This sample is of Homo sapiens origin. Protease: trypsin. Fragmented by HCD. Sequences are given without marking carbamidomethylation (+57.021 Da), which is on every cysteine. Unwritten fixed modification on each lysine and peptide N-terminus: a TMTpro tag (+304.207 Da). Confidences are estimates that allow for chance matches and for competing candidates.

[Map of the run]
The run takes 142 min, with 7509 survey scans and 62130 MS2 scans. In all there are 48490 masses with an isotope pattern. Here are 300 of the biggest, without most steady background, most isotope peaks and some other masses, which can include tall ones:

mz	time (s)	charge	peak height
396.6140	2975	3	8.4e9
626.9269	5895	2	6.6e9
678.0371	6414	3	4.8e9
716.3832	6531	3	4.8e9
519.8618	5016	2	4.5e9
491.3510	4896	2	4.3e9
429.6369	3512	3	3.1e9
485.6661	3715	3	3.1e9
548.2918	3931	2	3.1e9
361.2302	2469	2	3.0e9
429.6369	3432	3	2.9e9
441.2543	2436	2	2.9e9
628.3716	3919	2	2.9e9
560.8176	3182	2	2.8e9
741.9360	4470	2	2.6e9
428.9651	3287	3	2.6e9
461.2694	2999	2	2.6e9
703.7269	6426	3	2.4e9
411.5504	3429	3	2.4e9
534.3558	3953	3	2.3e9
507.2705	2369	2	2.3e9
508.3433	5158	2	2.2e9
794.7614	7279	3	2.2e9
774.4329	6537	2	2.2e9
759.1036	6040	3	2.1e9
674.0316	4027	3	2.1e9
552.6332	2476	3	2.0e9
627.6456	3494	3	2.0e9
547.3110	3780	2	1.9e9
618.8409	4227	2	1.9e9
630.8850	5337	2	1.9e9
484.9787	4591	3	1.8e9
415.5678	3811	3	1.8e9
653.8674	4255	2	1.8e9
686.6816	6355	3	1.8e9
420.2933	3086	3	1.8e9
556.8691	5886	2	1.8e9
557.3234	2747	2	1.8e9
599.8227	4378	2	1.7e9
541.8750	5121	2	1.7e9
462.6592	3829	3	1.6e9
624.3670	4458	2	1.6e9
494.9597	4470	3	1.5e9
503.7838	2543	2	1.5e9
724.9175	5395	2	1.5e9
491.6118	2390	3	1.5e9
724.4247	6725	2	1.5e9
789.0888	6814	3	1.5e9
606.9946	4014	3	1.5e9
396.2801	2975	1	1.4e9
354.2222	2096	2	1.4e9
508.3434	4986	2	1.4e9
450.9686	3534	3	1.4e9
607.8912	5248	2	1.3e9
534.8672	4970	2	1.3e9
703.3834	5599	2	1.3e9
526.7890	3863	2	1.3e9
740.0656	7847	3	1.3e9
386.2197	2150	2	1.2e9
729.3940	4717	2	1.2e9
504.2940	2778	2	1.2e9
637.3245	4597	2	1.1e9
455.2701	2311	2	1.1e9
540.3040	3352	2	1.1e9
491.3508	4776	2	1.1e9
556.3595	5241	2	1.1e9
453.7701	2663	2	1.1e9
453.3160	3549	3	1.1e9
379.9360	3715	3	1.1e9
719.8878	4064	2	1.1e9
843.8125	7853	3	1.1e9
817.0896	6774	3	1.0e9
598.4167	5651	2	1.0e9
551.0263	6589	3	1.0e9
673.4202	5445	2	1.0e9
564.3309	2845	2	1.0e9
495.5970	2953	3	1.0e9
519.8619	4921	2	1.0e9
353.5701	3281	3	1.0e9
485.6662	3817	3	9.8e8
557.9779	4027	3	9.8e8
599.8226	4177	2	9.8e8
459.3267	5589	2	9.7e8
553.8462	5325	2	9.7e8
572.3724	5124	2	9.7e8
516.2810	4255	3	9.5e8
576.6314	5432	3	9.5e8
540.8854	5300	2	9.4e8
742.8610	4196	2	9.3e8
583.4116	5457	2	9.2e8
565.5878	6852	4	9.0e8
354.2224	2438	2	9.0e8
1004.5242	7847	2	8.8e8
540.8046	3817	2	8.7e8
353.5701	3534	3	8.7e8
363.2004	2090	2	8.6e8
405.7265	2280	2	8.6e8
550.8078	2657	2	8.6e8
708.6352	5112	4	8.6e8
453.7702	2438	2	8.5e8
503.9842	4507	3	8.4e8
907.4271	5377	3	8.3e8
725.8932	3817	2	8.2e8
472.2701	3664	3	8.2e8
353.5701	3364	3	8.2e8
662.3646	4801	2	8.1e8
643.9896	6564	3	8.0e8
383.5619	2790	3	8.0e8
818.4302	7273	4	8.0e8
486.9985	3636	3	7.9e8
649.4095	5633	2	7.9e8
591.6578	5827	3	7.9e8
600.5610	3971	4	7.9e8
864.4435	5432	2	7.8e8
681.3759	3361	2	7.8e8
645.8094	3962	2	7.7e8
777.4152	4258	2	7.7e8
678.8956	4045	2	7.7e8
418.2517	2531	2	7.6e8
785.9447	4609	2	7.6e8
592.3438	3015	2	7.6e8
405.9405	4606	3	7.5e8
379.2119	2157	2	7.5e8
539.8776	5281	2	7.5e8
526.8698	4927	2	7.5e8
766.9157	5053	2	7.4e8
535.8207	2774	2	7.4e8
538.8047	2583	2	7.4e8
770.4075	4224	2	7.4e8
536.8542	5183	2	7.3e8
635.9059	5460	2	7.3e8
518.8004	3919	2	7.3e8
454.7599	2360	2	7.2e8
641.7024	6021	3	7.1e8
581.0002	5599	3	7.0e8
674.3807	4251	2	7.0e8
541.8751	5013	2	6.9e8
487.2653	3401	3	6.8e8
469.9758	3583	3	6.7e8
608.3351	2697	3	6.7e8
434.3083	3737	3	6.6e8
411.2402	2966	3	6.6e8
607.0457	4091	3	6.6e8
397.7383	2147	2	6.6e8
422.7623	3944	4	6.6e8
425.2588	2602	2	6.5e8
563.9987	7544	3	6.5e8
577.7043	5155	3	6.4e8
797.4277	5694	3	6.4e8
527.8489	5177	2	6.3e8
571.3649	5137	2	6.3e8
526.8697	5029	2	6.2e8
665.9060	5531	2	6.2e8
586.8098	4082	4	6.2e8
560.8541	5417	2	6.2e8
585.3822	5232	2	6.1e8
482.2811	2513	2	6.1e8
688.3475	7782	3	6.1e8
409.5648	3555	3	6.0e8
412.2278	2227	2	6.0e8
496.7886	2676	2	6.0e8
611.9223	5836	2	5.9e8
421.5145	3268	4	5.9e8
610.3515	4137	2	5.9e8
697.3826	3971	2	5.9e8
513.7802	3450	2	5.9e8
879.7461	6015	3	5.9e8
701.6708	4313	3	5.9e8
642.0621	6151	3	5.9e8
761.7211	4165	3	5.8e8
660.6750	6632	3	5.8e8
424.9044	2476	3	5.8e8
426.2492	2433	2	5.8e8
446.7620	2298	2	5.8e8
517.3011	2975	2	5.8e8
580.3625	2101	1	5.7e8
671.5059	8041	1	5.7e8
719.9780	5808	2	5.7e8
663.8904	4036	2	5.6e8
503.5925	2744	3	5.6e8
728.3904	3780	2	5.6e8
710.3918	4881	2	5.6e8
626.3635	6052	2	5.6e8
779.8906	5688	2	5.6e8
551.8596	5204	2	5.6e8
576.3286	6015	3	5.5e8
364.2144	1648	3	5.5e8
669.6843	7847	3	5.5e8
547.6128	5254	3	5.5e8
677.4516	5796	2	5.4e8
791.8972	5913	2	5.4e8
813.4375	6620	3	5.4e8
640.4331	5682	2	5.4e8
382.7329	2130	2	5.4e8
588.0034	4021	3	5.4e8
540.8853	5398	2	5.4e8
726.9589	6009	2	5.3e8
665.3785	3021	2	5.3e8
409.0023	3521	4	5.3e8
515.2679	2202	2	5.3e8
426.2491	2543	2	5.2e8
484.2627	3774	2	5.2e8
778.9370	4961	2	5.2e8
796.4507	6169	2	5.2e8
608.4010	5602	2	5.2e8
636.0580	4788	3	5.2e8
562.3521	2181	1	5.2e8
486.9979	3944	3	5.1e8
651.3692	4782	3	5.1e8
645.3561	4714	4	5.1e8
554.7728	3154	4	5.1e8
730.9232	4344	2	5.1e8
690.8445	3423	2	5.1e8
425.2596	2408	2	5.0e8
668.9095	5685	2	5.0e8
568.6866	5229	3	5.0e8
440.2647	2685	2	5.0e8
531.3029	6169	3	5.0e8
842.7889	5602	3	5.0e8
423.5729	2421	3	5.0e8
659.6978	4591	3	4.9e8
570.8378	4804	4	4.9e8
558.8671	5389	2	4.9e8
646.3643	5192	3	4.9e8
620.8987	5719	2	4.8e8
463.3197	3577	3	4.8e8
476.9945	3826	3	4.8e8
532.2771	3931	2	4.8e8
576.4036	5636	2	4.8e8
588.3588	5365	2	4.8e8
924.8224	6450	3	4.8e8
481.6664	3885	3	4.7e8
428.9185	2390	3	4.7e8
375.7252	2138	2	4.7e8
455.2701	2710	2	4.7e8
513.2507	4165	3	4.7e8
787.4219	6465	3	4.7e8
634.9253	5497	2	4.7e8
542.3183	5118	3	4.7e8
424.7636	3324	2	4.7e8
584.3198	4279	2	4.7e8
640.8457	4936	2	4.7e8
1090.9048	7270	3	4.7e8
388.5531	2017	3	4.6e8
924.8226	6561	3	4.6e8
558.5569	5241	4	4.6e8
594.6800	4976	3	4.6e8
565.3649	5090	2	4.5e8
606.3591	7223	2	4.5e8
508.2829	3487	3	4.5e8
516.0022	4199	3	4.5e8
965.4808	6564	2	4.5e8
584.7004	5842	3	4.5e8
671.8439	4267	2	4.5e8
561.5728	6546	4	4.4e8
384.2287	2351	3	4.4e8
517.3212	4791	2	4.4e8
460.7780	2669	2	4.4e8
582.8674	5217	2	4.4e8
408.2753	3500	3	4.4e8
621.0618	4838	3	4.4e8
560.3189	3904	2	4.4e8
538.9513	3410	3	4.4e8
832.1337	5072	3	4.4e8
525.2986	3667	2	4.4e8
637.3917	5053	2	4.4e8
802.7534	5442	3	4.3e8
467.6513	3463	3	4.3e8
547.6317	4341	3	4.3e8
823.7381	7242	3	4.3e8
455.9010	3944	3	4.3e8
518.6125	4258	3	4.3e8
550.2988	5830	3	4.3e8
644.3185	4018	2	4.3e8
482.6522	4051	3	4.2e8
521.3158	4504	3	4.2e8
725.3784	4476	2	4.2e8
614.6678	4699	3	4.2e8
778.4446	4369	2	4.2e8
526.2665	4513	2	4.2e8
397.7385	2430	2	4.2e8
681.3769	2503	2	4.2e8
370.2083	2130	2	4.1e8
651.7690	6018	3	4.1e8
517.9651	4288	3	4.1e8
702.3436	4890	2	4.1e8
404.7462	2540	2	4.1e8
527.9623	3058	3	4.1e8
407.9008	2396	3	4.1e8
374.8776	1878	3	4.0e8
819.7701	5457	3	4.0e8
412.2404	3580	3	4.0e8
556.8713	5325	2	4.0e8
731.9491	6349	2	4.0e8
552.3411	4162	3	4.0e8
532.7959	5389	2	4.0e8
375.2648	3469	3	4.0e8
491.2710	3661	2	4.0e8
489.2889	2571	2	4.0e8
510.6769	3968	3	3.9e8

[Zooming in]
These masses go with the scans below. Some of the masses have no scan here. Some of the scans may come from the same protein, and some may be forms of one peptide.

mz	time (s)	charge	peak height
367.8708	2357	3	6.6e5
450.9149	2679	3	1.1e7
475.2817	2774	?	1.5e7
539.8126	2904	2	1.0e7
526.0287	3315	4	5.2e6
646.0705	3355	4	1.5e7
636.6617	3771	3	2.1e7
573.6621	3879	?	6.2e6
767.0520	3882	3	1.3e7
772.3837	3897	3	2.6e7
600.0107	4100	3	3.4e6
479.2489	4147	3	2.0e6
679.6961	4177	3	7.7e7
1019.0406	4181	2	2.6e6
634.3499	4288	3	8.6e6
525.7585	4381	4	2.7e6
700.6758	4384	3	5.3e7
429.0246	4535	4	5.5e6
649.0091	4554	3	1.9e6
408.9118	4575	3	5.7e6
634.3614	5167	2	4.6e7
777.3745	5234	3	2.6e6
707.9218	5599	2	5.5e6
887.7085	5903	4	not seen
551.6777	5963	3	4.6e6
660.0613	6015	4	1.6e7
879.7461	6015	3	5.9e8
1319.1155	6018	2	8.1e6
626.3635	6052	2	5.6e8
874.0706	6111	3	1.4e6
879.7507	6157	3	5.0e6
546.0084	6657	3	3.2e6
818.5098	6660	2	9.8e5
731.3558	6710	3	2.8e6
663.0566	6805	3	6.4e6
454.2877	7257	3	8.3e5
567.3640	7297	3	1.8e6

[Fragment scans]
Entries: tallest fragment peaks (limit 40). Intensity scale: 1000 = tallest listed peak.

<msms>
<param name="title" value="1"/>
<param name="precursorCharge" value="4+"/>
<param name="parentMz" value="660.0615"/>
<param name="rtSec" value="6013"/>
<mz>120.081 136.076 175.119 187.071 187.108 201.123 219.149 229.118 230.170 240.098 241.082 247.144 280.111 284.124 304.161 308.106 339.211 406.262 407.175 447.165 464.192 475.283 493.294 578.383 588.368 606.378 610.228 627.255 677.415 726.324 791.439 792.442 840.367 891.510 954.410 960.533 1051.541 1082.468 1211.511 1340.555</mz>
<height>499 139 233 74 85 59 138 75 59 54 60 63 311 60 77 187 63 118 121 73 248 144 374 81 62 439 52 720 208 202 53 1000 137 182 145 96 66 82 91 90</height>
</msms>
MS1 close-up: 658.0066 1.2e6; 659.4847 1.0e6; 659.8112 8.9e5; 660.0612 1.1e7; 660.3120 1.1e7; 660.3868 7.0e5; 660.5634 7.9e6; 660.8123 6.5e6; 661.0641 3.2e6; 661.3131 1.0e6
Ranking:
1. TSLADVCFVEEQNNVYCER | secure
Identified fragments: 175.119 y1+ | 304.161 y2+ | 464.192 y3+ | 627.255 y4+ | 726.324 y5+ | 840.367 y6+ | 954.410 y7+ | 1082.468 y8+ | 1211.511 y9+ | 1340.555 y10+ | 406.262 b1+ | 493.294 b2+ | 606.378 b3+ | 677.415 b4+ | 792.442 b5+ | 891.510 b6+ | 1051.541 b7+ | 447.165 y3-NH3+ | 610.228 y4-NH3+ | 475.283 b2-H2O+ | 588.368 b3-H2O+ | 578.383 a3+ | 187.071 int. AD | 201.123 int. SL | 219.149 int. FV-CO | 229.118 int. VE | 247.144 int. FV | 280.111 int. CF-CO | 308.106 int. CF | 407.175 int. VCF | 120.081 F immonium | 136.076 Y immonium

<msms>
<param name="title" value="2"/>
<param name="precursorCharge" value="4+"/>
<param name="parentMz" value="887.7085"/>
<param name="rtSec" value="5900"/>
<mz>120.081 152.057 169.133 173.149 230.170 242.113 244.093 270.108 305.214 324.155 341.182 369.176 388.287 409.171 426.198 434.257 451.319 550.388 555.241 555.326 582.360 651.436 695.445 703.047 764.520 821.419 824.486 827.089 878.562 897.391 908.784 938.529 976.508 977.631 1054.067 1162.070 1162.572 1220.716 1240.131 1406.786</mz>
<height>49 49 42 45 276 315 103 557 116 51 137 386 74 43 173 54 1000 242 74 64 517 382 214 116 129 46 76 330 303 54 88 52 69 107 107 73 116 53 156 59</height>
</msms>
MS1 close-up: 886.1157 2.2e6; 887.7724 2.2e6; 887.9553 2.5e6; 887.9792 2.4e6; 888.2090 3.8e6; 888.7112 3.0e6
Ranking:
1. EKNEIQNRLEEDQEDMNELMK | probable
Identified fragments: 451.319 y1+ | 582.360 y2+ | 695.445 y3+ | 824.486 y4+ | 938.529 y5+ | 434.257 b1+ | 555.326 b4++ | 1054.067 b12++ | 703.047 b12+++ | 1240.131 b15++ | 827.089 b15+++ | 908.784 b17+++ | 244.093 int. NE | 305.214 cleaved tag

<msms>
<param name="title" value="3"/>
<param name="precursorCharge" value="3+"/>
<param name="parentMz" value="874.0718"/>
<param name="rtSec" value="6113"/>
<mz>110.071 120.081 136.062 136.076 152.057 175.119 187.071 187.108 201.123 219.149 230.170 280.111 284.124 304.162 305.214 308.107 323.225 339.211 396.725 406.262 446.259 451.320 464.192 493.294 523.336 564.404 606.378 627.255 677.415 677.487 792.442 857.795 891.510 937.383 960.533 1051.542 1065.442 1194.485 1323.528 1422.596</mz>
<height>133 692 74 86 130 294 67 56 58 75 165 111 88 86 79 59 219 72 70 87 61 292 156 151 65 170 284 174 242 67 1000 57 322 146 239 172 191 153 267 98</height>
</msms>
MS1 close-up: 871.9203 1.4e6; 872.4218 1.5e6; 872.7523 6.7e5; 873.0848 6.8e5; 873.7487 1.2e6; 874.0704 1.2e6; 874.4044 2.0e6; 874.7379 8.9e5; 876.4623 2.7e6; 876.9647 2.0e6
Ranking:
1. TSLADVCFVEEQNN(-nh3)VYCER | outside chance
2. TSLADVCFVEEQN(-nh3)NVYCER | outside chance
Localization is not certain.
Identified fragments for the first candidate: 175.119 y1+ | 304.162 y2+ | 464.192 y3+ | 627.255 y4+ | 937.383 y7+ | 1065.442 y8+ | 1194.485 y9+ | 1323.528 y10+ | 1422.596 y11+ | 406.262 b1+ | 493.294 b2+ | 606.378 b3+ | 677.415 b4+ | 792.442 b5+ | 891.510 b6+ | 1051.542 b7+ | 187.071 int. AD | 201.123 int. SL | 280.111 int. CF-CO | 308.107 int. CF | 120.081 F immonium | 136.076 Y immonium | 305.214 cleaved tag

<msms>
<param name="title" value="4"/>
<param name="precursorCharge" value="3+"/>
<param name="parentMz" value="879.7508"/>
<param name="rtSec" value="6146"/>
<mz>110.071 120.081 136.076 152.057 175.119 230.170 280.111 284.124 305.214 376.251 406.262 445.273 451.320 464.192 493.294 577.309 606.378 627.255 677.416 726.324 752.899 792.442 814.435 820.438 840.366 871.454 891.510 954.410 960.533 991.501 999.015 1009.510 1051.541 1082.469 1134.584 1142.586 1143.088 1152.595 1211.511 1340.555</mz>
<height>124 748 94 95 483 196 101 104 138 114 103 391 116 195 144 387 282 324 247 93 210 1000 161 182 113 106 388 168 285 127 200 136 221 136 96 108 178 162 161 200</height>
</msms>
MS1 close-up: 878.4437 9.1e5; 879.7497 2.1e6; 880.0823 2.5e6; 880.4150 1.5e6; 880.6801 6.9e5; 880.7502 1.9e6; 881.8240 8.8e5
The same neutral mass as scan 1, at another charge, but 2 min later. Recurring here: scan 1's y3+, y4+, y5+, y6+, y7+, y8+, y9+ and y10+.
Ranking:
1. TSLADVCFVEEQNNVYCER | probable
Identified fragments: 175.119 y1+ | 464.192 y3+ | 627.255 y4+ | 726.324 y5+ | 840.366 y6+ | 954.410 y7+ | 1082.469 y8+ | 1211.511 y9+ | 1340.555 y10+ | 406.262 b1+ | 493.294 b2+ | 606.378 b3+ | 677.416 b4+ | 792.442 b5+ | 891.510 b6+ | 1051.541 b7+ | 120.081 F immonium | 136.076 Y immonium | 305.214 cleaved tag

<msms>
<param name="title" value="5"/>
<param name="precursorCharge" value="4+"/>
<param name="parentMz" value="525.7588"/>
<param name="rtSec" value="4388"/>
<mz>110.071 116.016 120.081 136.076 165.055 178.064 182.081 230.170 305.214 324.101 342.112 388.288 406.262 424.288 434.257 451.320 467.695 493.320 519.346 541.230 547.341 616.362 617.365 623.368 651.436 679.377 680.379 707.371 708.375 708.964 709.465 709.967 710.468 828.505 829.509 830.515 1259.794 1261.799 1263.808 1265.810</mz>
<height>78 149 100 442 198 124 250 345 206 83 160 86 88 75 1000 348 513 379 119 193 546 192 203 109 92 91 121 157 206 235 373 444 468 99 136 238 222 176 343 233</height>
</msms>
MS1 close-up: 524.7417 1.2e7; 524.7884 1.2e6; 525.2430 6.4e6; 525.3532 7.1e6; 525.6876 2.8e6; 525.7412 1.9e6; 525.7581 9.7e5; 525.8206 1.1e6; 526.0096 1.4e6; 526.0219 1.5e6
Ranking:
1. CHGCDFPVEAGDK | probable
Identified fragments: 451.320 y1+ | 623.368 y3+ | 467.695 b5++ | 541.230 b6++ | 110.071 H immonium | 120.081 F immonium | 305.214 cleaved tag

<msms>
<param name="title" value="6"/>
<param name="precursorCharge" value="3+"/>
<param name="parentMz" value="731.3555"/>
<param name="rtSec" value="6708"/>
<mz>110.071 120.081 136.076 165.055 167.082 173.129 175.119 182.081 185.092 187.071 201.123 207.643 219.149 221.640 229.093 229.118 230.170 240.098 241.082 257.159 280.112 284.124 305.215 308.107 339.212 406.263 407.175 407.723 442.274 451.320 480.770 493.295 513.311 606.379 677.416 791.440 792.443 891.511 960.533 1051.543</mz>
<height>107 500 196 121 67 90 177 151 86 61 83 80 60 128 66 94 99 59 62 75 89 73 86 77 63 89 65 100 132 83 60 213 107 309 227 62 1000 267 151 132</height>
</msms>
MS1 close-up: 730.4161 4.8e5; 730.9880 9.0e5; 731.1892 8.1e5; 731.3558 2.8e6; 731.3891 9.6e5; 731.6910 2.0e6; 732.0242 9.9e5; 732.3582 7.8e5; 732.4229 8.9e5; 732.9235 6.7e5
Relative to scan 1, this peptide measures about 445.17 Da lighter. Shared peaks include scan 1's b1+, b2+, b3+, b4+, b5+, b6+ and b7+. Moved by the same mass: scan 1's y4+ to 182.081 (y1+ here).
Ranking:
1. TSLADVCFVEEQNNVY | secure
Identified fragments: 182.081 y1+ | 406.263 b1+ | 493.295 b2+ | 606.379 b3+ | 677.416 b4+ | 792.443 b5+ | 891.511 b6+ | 1051.543 b7+ | 173.129 int. SL-CO | 187.071 int. AD | 201.123 int. SL | 229.093 int. NN | 229.118 int. VE | 280.112 int. CF-CO | 308.107 int. CF | 407.175 int. VCF | 120.081 F immonium | 136.076 Y immonium | 305.215 cleaved tag

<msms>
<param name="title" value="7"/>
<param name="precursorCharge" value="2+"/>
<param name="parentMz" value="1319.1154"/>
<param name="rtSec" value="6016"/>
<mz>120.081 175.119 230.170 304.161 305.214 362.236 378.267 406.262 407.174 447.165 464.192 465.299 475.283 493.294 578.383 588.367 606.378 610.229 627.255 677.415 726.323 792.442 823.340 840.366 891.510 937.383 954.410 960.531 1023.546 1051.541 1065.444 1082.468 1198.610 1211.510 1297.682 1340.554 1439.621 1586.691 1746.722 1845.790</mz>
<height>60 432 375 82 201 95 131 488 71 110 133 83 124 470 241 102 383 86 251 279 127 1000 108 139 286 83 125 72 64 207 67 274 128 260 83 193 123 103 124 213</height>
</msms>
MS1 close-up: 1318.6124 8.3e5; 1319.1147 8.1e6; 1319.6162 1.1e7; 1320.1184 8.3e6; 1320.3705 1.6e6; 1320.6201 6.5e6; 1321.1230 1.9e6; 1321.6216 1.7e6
Same neutral mass as scan 1, at another charge and at about the same time. The peaks in common include that scan's y3+, y4+, y5+, y6+, y7+, y8+, y9+ and y10+.
Ranking:
1. TSLADVCFVEEQNNVYCER | secure
Identified fragments: 175.119 y1+ | 304.161 y2+ | 464.192 y3+ | 627.255 y4+ | 726.323 y5+ | 840.366 y6+ | 954.410 y7+ | 1082.468 y8+ | 1211.510 y9+ | 1340.554 y10+ | 1439.621 y11+ | 1586.691 y12+ | 1746.722 y13+ | 1845.790 y14+ | 406.262 b1+ | 493.294 b2+ | 606.378 b3+ | 677.415 b4+ | 792.442 b5+ | 891.510 b6+ | 1051.541 b7+ | 1198.610 b8+ | 1297.682 b9+ | 447.165 y3-NH3+ | 610.229 y4-NH3+ | 823.340 y6-NH3+ | 937.383 y7-NH3+ | 1065.444 y8-NH3+ | 475.283 b2-H2O+ | 588.367 b3-H2O+ | 378.267 a1+ | 465.299 a2+ | 578.383 a3+ | 1023.546 a7+ | 407.174 int. VCF | 120.081 F immonium | 305.214 cleaved tag

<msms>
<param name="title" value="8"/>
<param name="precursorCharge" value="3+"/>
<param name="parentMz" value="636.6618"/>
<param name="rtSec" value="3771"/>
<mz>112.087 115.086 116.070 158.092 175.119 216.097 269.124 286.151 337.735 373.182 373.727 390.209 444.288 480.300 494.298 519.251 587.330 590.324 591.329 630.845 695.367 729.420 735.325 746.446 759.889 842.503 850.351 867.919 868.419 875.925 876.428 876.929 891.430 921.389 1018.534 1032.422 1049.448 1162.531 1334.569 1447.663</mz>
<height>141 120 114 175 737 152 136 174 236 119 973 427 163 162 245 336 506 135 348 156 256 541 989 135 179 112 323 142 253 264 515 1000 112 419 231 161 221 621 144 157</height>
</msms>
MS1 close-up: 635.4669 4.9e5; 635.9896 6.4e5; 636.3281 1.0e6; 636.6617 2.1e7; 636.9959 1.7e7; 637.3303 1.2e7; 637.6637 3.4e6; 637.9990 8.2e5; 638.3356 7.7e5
Ranking:
1. RLGDLQADSEESQR | secure
Identified fragments: 175.119 y1+ | 390.209 y3+ | 519.251 y4+ | 735.325 y6+ | 850.351 y7+ | 921.389 y8+ | 1049.448 y9+ | 1162.531 y10+ | 1334.569 y12+ | 1447.663 y13+ | 746.446 b4+ | 373.727 b4++ | 494.298 b6++ | 587.330 b8++ | 630.845 b9++ | 695.367 b10++ | 759.889 b11++ | 158.092 y1-NH3+ | 286.151 y2-NH3+ | 373.182 y3-NH3+ | 1032.422 y9-NH3+ | 729.420 b4-NH3+ | 842.503 b5-NH3+ | 216.097 int. SQ | 112.087 R-NH3 immonium

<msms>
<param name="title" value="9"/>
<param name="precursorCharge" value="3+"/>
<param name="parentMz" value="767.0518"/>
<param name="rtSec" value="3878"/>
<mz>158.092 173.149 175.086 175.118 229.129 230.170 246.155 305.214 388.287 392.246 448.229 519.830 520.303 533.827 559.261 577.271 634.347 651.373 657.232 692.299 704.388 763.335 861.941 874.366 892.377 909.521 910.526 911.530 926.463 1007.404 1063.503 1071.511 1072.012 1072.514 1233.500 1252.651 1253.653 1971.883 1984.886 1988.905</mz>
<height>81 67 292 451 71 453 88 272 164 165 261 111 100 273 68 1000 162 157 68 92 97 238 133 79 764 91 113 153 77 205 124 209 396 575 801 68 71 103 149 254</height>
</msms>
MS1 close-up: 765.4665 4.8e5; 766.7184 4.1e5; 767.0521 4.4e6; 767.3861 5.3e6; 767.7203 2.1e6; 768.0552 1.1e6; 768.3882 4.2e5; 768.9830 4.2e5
Ranking:
1. SQNKPEDEADEW(ox)AR | probable
Identified fragments: 175.118 y1+ | 246.155 y2+ | 448.229 y3+ | 577.271 y4+ | 692.299 y5+ | 763.335 y6+ | 892.377 y7+ | 1007.404 y8+ | 1233.500 y10+ | 392.246 b1+ | 520.303 b2+ | 634.347 b3+ | 533.827 b4++ | 704.388 b7++ | 861.941 b10++ | 926.463 b11++ | 158.092 y1-NH3+ | 229.129 y2-NH3+ | 559.261 y4-H2O+ | 874.366 y7-H2O+ | 657.232 int. PEDEAD | 305.214 cleaved tag

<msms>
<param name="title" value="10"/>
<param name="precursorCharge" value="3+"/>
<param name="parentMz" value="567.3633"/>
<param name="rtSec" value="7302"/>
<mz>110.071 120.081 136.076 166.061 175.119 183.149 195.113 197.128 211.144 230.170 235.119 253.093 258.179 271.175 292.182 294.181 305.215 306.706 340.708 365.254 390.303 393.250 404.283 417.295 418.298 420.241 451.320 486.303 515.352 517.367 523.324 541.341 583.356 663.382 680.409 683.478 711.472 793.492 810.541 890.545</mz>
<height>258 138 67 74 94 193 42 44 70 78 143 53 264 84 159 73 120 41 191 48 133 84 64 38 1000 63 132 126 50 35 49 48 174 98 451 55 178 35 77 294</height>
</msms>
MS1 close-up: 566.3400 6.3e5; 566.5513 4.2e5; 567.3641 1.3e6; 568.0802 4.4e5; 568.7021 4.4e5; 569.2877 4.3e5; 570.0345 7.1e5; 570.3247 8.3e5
Ranking:
1. LPPVVPLPPPTLR | secure
Identified fragments: 175.119 y1+ | 486.303 y4+ | 583.356 y5+ | 292.182 y5++ | 680.409 y6+ | 340.708 y6++ | 793.492 y7+ | 890.545 y8+ | 418.298 b1+ | 515.352 b2+ | 711.472 b4+ | 810.541 b5+ | 271.175 y2-NH3+ | 663.382 y6-NH3+ | 390.303 a1+ | 683.478 a4+ | 183.149 int. PL-CO | 195.113 int. PP | 197.128 int. PV | 211.144 int. PL | 294.181 int. PPV | 393.250 int. PPVV | 305.215 cleaved tag

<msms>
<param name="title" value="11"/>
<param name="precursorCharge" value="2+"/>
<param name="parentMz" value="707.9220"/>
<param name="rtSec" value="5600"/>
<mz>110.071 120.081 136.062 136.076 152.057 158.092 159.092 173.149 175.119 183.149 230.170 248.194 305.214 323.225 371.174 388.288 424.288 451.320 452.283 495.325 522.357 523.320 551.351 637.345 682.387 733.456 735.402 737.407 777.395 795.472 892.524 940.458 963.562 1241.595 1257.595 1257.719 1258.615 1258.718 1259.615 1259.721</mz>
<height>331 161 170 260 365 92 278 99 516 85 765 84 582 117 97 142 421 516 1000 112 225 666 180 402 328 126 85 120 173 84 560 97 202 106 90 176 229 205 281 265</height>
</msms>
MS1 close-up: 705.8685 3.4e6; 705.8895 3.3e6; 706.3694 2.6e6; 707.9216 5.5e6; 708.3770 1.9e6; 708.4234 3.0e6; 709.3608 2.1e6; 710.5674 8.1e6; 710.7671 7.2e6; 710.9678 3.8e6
Ranking:
1. FAPLCAK | secure
Identified fragments: 451.320 y1+ | 522.357 y2+ | 682.387 y3+ | 795.472 y4+ | 892.524 y5+ | 963.562 y6+ | 452.283 b1+ | 523.320 b2+ | 733.456 b4+ | 424.288 a1+ | 495.325 a2+ | 371.174 int. PLC | 120.081 F immonium | 305.214 cleaved tag

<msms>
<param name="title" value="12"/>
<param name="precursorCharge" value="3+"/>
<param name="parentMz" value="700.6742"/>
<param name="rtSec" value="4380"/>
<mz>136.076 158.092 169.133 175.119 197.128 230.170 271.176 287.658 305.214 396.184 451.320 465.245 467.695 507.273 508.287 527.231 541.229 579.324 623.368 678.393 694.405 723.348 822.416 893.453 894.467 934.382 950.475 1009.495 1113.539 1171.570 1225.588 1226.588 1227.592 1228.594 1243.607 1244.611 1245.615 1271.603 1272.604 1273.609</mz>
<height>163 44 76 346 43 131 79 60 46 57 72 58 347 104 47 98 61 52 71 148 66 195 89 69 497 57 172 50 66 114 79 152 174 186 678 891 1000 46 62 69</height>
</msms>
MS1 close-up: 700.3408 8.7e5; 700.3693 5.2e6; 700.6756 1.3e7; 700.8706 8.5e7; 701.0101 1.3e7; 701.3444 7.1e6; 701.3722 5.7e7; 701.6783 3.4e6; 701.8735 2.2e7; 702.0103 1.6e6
The same neutral mass as scan 5, at another charge and at about the same time. Recurring here: scan 5's b5++, b6++, y1+ and y3+.
Ranking:
1. CHGCDFPVEAGDK | probable
Identified fragments: 451.320 y1+ | 623.368 y3+ | 694.405 y4+ | 465.245 b1+ | 934.382 b5+ | 467.695 b5++ | 541.229 b6++ | 305.214 cleaved tag
Probably co-isolated: SDSEVAGYIR (2+), giving 175.119 y1+ | 507.273 b2+ | 508.287 y4+ | 579.324 y5+ | 678.393 y6+ | 723.348 b4+ | 822.416 b5+ | 893.453 b6+ | 894.467 y8+ | 950.475 b7+ | 1009.495 y9+ | 1113.539 b8+

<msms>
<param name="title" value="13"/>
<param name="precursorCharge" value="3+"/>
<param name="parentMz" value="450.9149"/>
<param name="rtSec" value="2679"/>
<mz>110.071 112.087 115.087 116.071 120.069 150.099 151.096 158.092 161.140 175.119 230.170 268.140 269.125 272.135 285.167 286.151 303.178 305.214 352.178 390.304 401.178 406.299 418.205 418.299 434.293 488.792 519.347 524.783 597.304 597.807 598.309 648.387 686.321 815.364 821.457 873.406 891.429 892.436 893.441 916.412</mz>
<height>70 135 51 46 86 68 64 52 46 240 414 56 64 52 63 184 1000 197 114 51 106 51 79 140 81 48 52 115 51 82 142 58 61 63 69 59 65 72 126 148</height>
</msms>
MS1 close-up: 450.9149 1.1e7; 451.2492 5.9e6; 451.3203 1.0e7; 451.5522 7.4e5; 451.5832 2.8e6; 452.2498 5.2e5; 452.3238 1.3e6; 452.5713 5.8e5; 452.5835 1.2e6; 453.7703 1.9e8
Ranking:
1. LTEERDQR | secure
Identified fragments: 175.119 y1+ | 303.178 y2+ | 418.205 y3+ | 352.178 y5++ | 418.299 b1+ | 519.347 b2+ | 648.387 b3+ | 524.783 b6++ | 158.092 y1-NH3+ | 285.167 y2-H2O+ | 286.151 y2-NH3+ | 401.178 y3-NH3+ | 686.321 y5-NH3+ | 815.364 y6-NH3+ | 916.412 y7-NH3+ | 390.304 a1+ | 272.135 int. RD | 112.087 R-NH3 immonium | 305.214 cleaved tag

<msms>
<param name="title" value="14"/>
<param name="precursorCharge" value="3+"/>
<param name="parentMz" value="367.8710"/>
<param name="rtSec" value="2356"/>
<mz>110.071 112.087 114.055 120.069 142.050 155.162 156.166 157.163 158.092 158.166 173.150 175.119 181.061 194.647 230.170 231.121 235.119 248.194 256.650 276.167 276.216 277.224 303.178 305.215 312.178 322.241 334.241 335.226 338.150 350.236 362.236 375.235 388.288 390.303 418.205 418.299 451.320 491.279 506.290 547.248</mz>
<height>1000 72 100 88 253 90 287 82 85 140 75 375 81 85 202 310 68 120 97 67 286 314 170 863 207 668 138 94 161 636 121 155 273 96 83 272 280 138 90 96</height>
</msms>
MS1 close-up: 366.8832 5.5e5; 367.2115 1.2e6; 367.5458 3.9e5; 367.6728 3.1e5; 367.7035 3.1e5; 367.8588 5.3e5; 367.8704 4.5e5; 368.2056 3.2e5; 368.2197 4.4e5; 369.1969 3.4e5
Ranking:
1. LHEDGAR | secure
Identified fragments: 175.119 y1+ | 303.178 y3+ | 418.205 y4+ | 547.248 y5+ | 418.299 b1+ | 158.092 y1-NH3+ | 390.303 a1+ | 110.071 H immonium | 112.087 R-NH3 immonium | 305.215 cleaved tag

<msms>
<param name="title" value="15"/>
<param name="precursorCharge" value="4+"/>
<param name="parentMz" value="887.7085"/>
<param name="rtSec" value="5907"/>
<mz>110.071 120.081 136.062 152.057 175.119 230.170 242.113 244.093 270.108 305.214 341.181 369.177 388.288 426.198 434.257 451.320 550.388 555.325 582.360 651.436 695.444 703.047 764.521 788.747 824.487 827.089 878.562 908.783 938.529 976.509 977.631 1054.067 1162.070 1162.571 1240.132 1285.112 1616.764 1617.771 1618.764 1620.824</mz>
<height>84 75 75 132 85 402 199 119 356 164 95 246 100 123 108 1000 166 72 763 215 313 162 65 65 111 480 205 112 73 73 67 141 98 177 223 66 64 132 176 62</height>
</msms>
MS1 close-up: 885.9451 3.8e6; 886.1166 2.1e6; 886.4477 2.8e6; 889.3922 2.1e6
Same precursor as scan 2 and at about the same time. Recurring here: scan 2's b15++, b15+++, b17+++, y1+, y2+, y3+, y4+ and y5+.
Ranking:
1. EKNEIQNRLEEDQEDMNELMK | secure
Identified fragments: 451.320 y1+ | 582.360 y2+ | 695.444 y3+ | 824.487 y4+ | 938.529 y5+ | 434.257 b1+ | 555.325 b4++ | 1054.067 b12++ | 703.047 b12+++ | 788.747 b14+++ | 1240.132 b15++ | 827.089 b15+++ | 908.783 b17+++ | 244.093 int. NE | 305.214 cleaved tag

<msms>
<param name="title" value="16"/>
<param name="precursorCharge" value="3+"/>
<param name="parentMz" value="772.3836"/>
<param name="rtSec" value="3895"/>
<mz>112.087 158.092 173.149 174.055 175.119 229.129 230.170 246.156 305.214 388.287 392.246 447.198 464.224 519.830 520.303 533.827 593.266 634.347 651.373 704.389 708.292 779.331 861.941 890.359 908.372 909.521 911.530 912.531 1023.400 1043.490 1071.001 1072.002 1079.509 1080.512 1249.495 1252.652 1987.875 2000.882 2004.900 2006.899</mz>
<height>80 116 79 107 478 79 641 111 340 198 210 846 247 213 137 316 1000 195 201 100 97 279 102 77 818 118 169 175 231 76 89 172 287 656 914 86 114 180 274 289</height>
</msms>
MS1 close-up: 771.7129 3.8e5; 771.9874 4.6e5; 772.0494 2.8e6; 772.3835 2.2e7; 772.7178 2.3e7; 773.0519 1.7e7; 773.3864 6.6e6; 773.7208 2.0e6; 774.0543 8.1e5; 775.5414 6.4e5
Against scan 9, the neutral mass is about 16.00 Da heavier. Shared peaks include scan 9's b1+, b2+, b3+, b4++, b7++, b10++, y1+ and y2+. Moved by the same mass: that scan's y3+ to 464.224, y4+ to 593.266, y5+ to 708.292, y6+ to 779.331, y7+ to 908.372.
Ranking:
1. SQNKPEDEADEW(diox)AR | probable
Identified fragments: 175.119 y1+ | 246.156 y2+ | 464.224 y3+ | 593.266 y4+ | 708.292 y5+ | 779.331 y6+ | 908.372 y7+ | 1023.400 y8+ | 1249.495 y10+ | 392.246 b1+ | 520.303 b2+ | 634.347 b3+ | 533.827 b4++ | 704.389 b7++ | 861.941 b10++ | 158.092 y1-NH3+ | 229.129 y2-NH3+ | 447.198 y3-NH3+ | 890.359 y7-H2O+ | 112.087 R-NH3 immonium | 305.214 cleaved tag

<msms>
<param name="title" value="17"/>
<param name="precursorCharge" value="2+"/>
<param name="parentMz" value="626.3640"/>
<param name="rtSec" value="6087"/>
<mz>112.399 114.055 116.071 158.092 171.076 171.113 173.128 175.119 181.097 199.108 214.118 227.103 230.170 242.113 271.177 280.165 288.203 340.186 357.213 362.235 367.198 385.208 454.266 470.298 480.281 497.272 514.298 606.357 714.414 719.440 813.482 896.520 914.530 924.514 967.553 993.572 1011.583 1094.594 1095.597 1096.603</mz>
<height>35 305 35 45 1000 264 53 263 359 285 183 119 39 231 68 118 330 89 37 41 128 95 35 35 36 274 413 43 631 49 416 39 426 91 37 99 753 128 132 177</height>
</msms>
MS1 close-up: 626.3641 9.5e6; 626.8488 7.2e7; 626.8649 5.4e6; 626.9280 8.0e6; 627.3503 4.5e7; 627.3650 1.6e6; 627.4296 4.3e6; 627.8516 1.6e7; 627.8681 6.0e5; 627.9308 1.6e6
Ranking:
1. GPFLVAMGR | probable
Identified fragments: 175.119 y1+ | 362.235 b1+ | 606.357 b3+ | 719.440 b4+ | 158.092 y1-NH3+

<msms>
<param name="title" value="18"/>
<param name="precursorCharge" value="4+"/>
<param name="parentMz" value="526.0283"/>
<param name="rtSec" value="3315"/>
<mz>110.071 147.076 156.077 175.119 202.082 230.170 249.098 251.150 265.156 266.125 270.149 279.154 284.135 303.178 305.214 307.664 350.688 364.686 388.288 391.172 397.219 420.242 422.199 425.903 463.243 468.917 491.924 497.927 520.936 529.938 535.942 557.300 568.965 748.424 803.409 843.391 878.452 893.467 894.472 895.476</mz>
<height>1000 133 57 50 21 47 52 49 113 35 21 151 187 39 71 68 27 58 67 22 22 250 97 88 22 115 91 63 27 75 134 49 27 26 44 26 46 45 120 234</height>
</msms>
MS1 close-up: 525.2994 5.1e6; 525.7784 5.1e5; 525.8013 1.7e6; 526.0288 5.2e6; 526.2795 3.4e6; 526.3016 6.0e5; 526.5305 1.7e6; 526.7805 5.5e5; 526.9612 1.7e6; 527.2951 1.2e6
Ranking:
1. DHGNDKESNVLHQ | secure
Identified fragments: 147.076 y1+ | 284.135 y2+ | 397.219 y3+ | 420.242 b1+ | 557.300 b2+ | 279.154 b2++ | 307.664 b3++ | 364.686 b4++ | 843.391 b5+ | 422.199 b5++ | 425.903 b6+++ | 468.917 b7+++ | 497.927 b8+++ | 803.409 b9++ | 535.942 b9+++ | 568.965 b10+++ | 266.125 y2-H2O+ | 270.149 b2-H2O++ | 202.082 int. SN | 251.150 int. LH | 110.071 H immonium | 305.214 cleaved tag

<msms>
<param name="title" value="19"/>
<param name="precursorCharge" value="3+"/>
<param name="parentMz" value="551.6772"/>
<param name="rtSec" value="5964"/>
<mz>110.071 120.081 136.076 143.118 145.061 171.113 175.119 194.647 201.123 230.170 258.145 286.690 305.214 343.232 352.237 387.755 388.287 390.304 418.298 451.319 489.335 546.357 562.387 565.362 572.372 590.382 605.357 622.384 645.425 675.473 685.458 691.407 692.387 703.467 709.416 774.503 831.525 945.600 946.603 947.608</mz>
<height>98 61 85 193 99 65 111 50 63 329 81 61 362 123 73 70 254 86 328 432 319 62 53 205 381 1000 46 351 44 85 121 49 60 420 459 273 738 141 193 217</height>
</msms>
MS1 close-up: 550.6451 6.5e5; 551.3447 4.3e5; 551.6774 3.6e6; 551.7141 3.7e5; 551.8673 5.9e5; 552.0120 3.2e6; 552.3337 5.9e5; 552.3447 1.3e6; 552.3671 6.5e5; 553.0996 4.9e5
Ranking:
1. LATIAGISGNK | secure
Identified fragments: 451.319 y1+ | 565.362 y2+ | 622.384 y3+ | 709.416 y4+ | 418.298 b1+ | 489.335 b2+ | 590.382 b3+ | 703.467 b4+ | 774.503 b5+ | 831.525 b6+ | 605.357 y3-NH3+ | 691.407 y4-H2O+ | 692.387 y4-NH3+ | 572.372 b3-H2O+ | 685.458 b4-H2O+ | 390.304 a1+ | 562.387 a3+ | 675.473 a4+ | 143.118 int. GI-CO | 145.061 int. SG | 171.113 int. GI | 201.123 int. IS | 258.145 int. GIS | 305.214 cleaved tag

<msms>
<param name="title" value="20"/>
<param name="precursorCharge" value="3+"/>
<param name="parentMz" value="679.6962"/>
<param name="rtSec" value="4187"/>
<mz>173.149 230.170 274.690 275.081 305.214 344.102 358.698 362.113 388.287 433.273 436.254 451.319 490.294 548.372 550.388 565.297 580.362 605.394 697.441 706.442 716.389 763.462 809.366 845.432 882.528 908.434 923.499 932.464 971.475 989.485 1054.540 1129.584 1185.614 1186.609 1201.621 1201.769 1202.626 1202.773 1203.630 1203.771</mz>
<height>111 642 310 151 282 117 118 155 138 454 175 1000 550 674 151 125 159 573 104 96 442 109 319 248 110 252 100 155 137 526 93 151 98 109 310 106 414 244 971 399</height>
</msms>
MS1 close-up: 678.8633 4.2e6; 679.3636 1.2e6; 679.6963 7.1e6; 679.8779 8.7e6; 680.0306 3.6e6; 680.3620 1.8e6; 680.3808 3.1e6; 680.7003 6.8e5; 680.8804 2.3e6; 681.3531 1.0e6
Ranking:
1. QGPEESGLGDGTGPK | secure
Identified fragments: 451.319 y1+ | 548.372 y2+ | 274.690 y2++ | 605.394 y3+ | 706.442 y4+ | 763.462 y5+ | 433.273 b1+ | 490.294 b2+ | 716.389 b4+ | 845.432 b5+ | 932.464 b6+ | 989.485 b7+ | 971.475 b7-H2O+ | 305.214 cleaved tag

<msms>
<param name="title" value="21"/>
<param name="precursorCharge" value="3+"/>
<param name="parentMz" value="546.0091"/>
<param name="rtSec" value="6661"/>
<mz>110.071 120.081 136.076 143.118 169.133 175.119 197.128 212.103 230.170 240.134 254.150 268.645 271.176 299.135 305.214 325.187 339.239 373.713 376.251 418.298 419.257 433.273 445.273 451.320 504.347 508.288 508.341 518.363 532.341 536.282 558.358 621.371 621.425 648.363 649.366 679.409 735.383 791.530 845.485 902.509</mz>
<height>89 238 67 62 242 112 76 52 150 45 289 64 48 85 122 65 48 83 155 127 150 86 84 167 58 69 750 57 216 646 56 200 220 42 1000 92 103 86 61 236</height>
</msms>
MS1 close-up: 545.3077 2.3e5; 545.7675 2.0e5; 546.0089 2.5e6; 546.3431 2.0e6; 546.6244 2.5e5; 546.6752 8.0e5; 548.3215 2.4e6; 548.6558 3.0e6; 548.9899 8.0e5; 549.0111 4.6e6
Ranking:
1. ACIPVGLLGK | secure
Identified fragments: 451.320 y1+ | 508.341 y2+ | 621.425 y3+ | 791.530 y5+ | 376.251 b1+ | 536.282 b2+ | 649.366 b3+ | 845.485 b5+ | 902.509 b6+ | 508.288 a2+ | 621.371 a3+ | 169.133 int. PV-CO | 197.128 int. PV | 254.150 int. PVG | 305.214 cleaved tag

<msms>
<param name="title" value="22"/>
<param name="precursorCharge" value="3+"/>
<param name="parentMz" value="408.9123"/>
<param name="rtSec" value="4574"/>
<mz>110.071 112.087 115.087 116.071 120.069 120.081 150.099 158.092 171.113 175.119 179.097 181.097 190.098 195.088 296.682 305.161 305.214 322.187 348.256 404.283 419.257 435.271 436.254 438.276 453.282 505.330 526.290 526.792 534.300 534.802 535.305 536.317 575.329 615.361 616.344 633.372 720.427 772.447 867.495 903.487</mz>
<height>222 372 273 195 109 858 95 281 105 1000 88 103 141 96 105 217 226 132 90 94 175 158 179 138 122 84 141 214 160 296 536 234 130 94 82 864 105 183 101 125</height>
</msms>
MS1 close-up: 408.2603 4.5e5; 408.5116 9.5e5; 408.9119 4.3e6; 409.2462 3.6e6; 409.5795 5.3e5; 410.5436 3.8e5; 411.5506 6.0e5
Ranking:
1. MRPTLFR | secure
Identified fragments: 175.119 y1+ | 322.187 y2+ | 435.271 y3+ | 536.317 y4+ | 633.372 y5+ | 436.254 b1+ | 296.682 b2++ | 158.092 y1-NH3+ | 305.161 y2-NH3+ | 615.361 y5-H2O+ | 616.344 y5-NH3+ | 575.329 b2-NH3+ | 772.447 b4-H2O+ | 112.087 R-NH3 immonium | 120.081 F immonium | 305.214 cleaved tag

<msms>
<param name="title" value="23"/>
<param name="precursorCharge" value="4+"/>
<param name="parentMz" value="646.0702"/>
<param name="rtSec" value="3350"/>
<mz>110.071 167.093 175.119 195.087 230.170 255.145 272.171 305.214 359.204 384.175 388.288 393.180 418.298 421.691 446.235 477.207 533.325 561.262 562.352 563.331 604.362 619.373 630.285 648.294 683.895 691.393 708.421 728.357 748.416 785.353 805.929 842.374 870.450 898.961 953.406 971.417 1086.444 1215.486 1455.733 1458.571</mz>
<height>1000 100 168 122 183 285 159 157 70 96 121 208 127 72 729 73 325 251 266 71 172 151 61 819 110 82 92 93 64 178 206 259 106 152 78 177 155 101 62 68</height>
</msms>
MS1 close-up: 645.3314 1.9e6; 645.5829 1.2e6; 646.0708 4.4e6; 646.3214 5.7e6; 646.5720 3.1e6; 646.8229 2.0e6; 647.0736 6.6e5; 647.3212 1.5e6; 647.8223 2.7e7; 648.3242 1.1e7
Ranking:
1. IDASKNEEDEGHSN(deam)SSPR | secure
Identified fragments: 175.119 y1+ | 272.171 y2+ | 359.204 y3+ | 446.235 y4+ | 561.262 y5+ | 648.294 y6+ | 785.353 y7+ | 393.180 y7++ | 842.374 y8+ | 421.691 y8++ | 971.417 y9+ | 1086.444 y10+ | 1215.486 y11+ | 1458.571 y13+ | 418.298 b1+ | 533.325 b2+ | 604.362 b3+ | 691.393 b4+ | 562.352 b5++ | 619.373 b6++ | 683.895 b7++ | 748.416 b8++ | 805.929 b9++ | 870.450 b10++ | 898.961 b11++ | 255.145 y2-NH3+ | 630.285 y6-H2O+ | 384.175 y7-H2O++ | 953.406 y9-H2O+ | 477.207 y9-H2O++ | 167.093 int. GH-CO | 195.087 int. GH | 110.071 H immonium | 305.214 cleaved tag

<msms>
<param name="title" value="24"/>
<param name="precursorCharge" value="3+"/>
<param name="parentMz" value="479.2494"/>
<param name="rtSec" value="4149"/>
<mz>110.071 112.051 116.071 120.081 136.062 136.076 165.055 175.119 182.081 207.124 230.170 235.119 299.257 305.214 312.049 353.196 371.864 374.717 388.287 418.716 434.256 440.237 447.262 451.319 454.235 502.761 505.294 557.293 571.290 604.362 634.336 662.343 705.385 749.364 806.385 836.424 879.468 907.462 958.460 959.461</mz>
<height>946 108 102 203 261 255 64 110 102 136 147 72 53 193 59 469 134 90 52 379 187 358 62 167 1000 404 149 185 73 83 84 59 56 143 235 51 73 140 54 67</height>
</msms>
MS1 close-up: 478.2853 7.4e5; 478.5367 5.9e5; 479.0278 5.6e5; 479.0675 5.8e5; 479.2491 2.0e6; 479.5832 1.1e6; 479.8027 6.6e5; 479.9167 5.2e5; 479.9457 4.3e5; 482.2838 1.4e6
Ranking:
1. REDMAPHIY | secure
Identified fragments: 182.081 y1+ | 705.385 b3+ | 353.196 b3++ | 836.424 b4+ | 418.716 b4++ | 907.462 b5+ | 454.235 b5++ | 502.761 b6++ | 571.290 b7++ | 879.468 a5+ | 207.124 int. PH-CO | 235.119 int. PH | 110.071 H immonium | 136.076 Y immonium | 305.214 cleaved tag

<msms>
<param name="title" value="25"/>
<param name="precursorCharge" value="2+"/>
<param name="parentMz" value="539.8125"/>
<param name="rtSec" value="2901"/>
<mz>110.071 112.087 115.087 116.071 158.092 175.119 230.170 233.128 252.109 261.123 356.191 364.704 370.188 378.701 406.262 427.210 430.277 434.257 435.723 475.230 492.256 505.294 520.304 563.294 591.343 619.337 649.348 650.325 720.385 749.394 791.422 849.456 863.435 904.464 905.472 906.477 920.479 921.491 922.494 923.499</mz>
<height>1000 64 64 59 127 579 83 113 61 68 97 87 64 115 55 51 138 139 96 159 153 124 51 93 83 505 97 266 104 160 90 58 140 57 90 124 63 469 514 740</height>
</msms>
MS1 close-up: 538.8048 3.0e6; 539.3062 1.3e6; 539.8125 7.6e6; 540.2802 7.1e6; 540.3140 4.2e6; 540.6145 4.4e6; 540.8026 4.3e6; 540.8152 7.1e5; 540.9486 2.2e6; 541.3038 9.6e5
Ranking:
1. SQEAALR | secure
Identified fragments: 175.119 y1+ | 430.277 y4+ | 520.304 b2+ | 649.348 b3+ | 720.385 b4+ | 791.422 b5+ | 158.092 y1-NH3+ | 112.087 R-NH3 immonium
Probably co-isolated: EANHNVSAPYGR (3+), giving 492.256 y4+ | 505.294 b2+ | 563.294 y5+ | 619.337 b3+ | 650.325 y6+ | 749.394 y7+ | 863.435 y8+

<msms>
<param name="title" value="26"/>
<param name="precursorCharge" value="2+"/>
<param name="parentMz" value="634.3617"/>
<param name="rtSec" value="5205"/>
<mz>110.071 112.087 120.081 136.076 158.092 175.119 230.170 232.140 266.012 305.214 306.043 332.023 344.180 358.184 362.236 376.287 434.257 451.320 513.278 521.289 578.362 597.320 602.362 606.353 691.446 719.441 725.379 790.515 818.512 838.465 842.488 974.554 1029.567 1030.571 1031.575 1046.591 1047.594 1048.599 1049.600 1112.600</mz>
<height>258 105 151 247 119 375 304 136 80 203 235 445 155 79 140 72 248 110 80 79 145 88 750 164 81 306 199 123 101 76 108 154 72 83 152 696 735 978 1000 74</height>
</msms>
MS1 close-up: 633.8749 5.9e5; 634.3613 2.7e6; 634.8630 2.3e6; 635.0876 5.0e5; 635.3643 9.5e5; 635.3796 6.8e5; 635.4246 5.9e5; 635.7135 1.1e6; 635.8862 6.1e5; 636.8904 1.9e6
Relative to scan 17, this peptide measures about 16.00 Da heavier. Recurring here: scan 17's b1+, b3+, b4+ and y1+.
Ranking:
1. GPFLVAM(ox)GR | secure
Identified fragments: 175.119 y1+ | 232.140 y2+ | 362.236 b1+ | 606.353 b3+ | 719.441 b4+ | 818.512 b5+ | 158.092 y1-NH3+ | 842.488 y8-CH4SO+ | 578.362 a3+ | 691.446 a4+ | 790.515 a5+ | 602.362 precursor-CH4SO++ | 112.087 R-NH3 immonium | 120.081 F immonium | 305.214 cleaved tag

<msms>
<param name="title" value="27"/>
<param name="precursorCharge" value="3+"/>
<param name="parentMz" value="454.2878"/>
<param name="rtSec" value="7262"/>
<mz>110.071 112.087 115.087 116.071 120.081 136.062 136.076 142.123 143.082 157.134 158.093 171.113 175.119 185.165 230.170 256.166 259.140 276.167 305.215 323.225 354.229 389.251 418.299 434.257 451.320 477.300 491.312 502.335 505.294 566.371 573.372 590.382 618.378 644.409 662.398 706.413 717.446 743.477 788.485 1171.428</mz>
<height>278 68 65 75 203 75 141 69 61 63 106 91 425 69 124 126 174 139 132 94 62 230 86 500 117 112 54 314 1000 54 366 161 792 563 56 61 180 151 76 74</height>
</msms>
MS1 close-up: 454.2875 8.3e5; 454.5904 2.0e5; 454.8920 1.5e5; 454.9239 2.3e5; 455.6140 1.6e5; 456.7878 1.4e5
Ranking:
1. EAIVAALLTR | secure
Identified fragments: 175.119 y1+ | 276.167 y2+ | 389.251 y3+ | 502.335 y4+ | 573.372 y5+ | 644.409 y6+ | 743.477 y7+ | 434.257 b1+ | 505.294 b2+ | 618.378 b3+ | 717.446 b4+ | 788.485 b5+ | 158.093 y1-NH3+ | 259.140 y2-NH3+ | 477.300 a2+ | 590.382 a3+ | 115.087 int. AA-CO | 143.082 int. AA | 171.113 int. VA | 256.166 int. AAL | 112.087 R-NH3 immonium | 305.215 cleaved tag

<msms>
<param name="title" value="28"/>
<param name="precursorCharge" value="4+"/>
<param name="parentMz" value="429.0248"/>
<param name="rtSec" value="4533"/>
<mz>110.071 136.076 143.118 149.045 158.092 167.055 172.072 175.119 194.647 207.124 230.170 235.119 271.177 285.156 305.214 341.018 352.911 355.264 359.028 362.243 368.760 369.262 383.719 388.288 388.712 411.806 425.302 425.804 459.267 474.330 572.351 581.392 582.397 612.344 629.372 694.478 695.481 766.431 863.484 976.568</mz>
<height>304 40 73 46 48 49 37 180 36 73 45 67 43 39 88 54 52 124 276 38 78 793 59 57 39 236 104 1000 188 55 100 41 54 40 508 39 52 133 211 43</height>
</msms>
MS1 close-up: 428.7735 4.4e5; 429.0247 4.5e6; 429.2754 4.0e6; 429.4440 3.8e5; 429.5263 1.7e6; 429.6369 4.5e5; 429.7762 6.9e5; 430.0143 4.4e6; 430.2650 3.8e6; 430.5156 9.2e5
Ranking:
1. KLPHGLGNLR | secure
Identified fragments: 175.119 y1+ | 459.267 y4+ | 572.351 y5+ | 629.372 y6+ | 766.431 y7+ | 383.719 y7++ | 863.484 y8+ | 976.568 y9+ | 369.262 b1++ | 425.804 b2++ | 474.330 b3++ | 362.243 b4+++ | 158.092 y1-NH3+ | 271.177 y2-NH3+ | 612.344 y6-NH3+ | 172.072 int. GN | 207.124 int. PH-CO | 235.119 int. PH | 285.156 int. LGN | 110.071 H immonium | 305.214 cleaved tag

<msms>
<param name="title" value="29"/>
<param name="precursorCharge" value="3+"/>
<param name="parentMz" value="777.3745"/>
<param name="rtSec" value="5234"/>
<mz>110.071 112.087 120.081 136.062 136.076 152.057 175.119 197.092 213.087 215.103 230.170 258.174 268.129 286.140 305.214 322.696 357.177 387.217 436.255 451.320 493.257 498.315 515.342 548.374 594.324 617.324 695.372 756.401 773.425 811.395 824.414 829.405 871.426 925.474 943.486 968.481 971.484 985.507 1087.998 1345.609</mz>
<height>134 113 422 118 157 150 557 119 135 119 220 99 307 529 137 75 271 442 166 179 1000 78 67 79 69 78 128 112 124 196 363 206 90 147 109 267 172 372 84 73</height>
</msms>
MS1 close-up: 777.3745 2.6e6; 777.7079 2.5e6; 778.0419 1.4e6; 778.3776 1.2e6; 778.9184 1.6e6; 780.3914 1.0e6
Ranking:
1. MTGTEFMQDPDEEALRR | secure
Identified fragments: 175.119 y1+ | 515.342 y4+ | 258.174 y4++ | 322.696 y5++ | 773.425 y6+ | 387.217 y6++ | 985.507 y8+ | 493.257 y8++ | 436.255 b1+ | 594.324 b3+ | 695.372 b4+ | 824.414 b5+ | 971.484 b6+ | 1345.609 b9+ | 498.315 y4-NH3+ | 756.401 y6-NH3+ | 871.426 y7-NH3+ | 968.481 y8-NH3+ | 943.486 a6+ | 213.087 int. DP | 112.087 R-NH3 immonium | 120.081 F immonium | 305.214 cleaved tag

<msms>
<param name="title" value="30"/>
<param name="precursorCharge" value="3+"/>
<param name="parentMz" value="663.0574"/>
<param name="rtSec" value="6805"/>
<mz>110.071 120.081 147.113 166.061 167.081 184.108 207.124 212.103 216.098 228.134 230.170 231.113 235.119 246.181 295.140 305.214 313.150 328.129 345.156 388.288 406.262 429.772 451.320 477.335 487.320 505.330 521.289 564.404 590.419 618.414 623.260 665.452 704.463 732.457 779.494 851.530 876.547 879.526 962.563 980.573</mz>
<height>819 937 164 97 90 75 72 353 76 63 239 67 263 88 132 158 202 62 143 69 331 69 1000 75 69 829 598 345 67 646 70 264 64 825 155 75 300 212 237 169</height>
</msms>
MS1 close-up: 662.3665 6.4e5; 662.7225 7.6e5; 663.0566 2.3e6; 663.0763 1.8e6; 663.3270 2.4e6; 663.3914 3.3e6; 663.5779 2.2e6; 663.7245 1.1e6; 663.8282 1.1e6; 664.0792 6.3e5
Ranking:
1. TVINFTMPNTIK | secure
Identified fragments: 451.320 y1+ | 564.404 y2+ | 665.452 y3+ | 779.494 y4+ | 876.547 y5+ | 406.262 b1+ | 505.330 b2+ | 618.414 b3+ | 732.457 b4+ | 879.526 b5+ | 980.573 b6+ | 429.772 y5-H2O++ | 487.320 b2-H2O+ | 962.563 b6-H2O+ | 477.335 a2+ | 590.419 a3+ | 704.463 a4+ | 851.530 a5+ | 184.108 int. PN-CO | 212.103 int. PN | 216.098 int. NT | 228.134 int. IN | 295.140 int. PNT-H2O | 313.150 int. PNT | 120.081 F immonium | 305.214 cleaved tag

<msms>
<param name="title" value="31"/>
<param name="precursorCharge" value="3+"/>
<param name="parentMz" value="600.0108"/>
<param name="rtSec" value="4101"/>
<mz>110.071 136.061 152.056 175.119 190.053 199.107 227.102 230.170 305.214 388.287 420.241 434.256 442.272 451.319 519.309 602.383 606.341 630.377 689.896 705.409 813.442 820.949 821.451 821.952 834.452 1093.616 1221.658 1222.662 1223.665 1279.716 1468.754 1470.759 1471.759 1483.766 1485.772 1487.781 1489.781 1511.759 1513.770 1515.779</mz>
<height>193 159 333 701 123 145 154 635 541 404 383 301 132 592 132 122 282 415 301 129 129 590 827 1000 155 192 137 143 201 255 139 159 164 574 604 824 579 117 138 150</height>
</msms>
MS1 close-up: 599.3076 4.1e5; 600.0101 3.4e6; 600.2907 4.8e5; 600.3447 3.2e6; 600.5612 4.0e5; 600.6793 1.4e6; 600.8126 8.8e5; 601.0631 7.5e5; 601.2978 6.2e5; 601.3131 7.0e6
Ranking:
1. DVSVEEEKVR | secure
Identified fragments: 175.119 y1+ | 1093.616 y6+ | 1279.716 y8+ | 689.896 y9++ | 420.241 b1+ | 519.309 b2+ | 606.341 b3+ | 705.409 b4+ | 834.452 b5+ | 305.214 cleaved tag

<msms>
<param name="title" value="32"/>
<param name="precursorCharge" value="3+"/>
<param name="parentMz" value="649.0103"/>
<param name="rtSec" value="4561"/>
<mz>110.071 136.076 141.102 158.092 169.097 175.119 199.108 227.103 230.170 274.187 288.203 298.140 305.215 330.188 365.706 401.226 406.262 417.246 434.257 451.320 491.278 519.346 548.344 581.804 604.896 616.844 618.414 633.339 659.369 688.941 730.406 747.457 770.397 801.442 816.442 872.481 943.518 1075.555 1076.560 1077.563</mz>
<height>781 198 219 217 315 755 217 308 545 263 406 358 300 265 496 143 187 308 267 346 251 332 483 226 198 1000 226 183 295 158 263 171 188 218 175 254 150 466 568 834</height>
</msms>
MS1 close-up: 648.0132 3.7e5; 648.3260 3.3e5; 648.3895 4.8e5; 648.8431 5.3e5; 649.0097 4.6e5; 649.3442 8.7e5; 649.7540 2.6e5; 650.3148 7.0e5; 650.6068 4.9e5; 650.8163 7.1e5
Ranking:
1. TLVEANNEHMVEVR | secure
Identified fragments: 175.119 y1+ | 274.187 y2+ | 633.339 y5+ | 770.397 y6+ | 406.262 b1+ | 519.346 b2+ | 618.414 b3+ | 747.457 b4+ | 158.092 y1-NH3+ | 110.071 H immonium | 305.215 cleaved tag

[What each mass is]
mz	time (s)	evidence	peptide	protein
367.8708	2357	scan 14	LHEDGAR	UTY
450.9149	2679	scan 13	LTEERDQR	MYO18A
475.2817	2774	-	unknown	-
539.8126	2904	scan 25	SQEAALR	DDX27
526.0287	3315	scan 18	DHGNDKESNVLHQ	MTIF3
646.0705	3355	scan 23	IDASKNEEDEGHSN(deam)SSPR	HNRNPD
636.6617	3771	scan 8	RLGDLQADSEESQR	MYO18A
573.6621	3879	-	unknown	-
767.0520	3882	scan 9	SQNKPEDEADEW(ox)AR	LDB3
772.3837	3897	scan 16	SQNKPEDEADEW(diox)AR	LDB3
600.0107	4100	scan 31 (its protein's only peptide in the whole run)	DVSVEEEKVR	CYBC1 (rests on one peptide)
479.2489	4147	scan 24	REDMAPHIY	MYO18A
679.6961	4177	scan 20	QGPEESGLGDGTGPK	MYO18A
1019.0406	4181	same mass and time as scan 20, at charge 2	QGPEESGLGDGTGPK	MYO18A
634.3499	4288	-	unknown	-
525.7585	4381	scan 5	CHGCDFPVEAGDK	LDB3
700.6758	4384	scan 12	CHGCDFPVEAGDK	LDB3
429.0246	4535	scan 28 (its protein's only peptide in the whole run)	KLPHGLGNLR	SHOC2 (rests on one peptide)
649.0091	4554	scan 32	TLVEANNEHMVEVR	UTY (or a close relative)
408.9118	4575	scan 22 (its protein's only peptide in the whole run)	MRPTLFR	GGA1 (rests on one peptide)
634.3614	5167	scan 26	GPFLVAM(ox)GR	LDB3
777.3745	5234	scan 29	MTGTEFMQDPDEEALRR	LDB3
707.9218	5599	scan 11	FAPLCAK	LDB3
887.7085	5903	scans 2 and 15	EKNEIQNRLEEDQEDMNELMK	MYO18A
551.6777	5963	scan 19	LATIAGISGNK	MYO18A
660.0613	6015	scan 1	TSLADVCFVEEQNNVYCER	LDB3
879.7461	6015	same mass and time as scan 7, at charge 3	TSLADVCFVEEQNNVYCER	LDB3
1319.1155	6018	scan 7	TSLADVCFVEEQNNVYCER	LDB3
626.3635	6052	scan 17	GPFLVAMGR	LDB3
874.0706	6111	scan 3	TSLADVCFVEEQNN(-nh3)VYCER (only a guess)	LDB3, if the peptide is right
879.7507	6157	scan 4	TSLADVCFVEEQNNVYCER	LDB3
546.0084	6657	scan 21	ACIPVGLLGK	DDX27
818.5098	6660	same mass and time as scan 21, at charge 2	ACIPVGLLGK	DDX27
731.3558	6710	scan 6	TSLADVCFVEEQNNVY	LDB3
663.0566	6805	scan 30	TVINFTMPNTIK	DDX27
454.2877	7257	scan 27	EAIVAALLTR	DDX27
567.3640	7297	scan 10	LPPVVPLPPPTLR	MYO18A

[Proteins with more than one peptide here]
- Scans 1, 4, 5, 6, 7, 9, 11, 12, 16, 17, 26 and 29: 7 peptides of LIM domain-binding protein 3 (LDB3, O75112). These scans cover residues 252-265, 281-297, 560-568, 582-600, 606-612 and 669-681 of its 727 residues. Scan 3 may belong here too.
- Scans 2, 8, 10, 13, 15, 19, 20 and 24: 7 peptides of Unconventional myosin-XVIIIa (MYO18A, Q92614). These scans cover residues 207-219, 467-475, 515-525, 731-745, 1410-1423, 1740-1760 and 1855-1862 of its 2054 residues.
- Scans 14 and 32: 2 peptides of Histone demethylase UTY (UTY, O14607). These scans cover residues 59-65 and 935-948 of its 1347 residues. 1 of the peptides could also come from a close relative.
- Scans 21, 25, 27 and 30: 4 peptides of Probable ATP-dependent RNA helicase DDX27 (DDX27, Q96GQ7). These scans cover residues 216-225, 300-306, 420-429 and 503-514 of its 765 residues.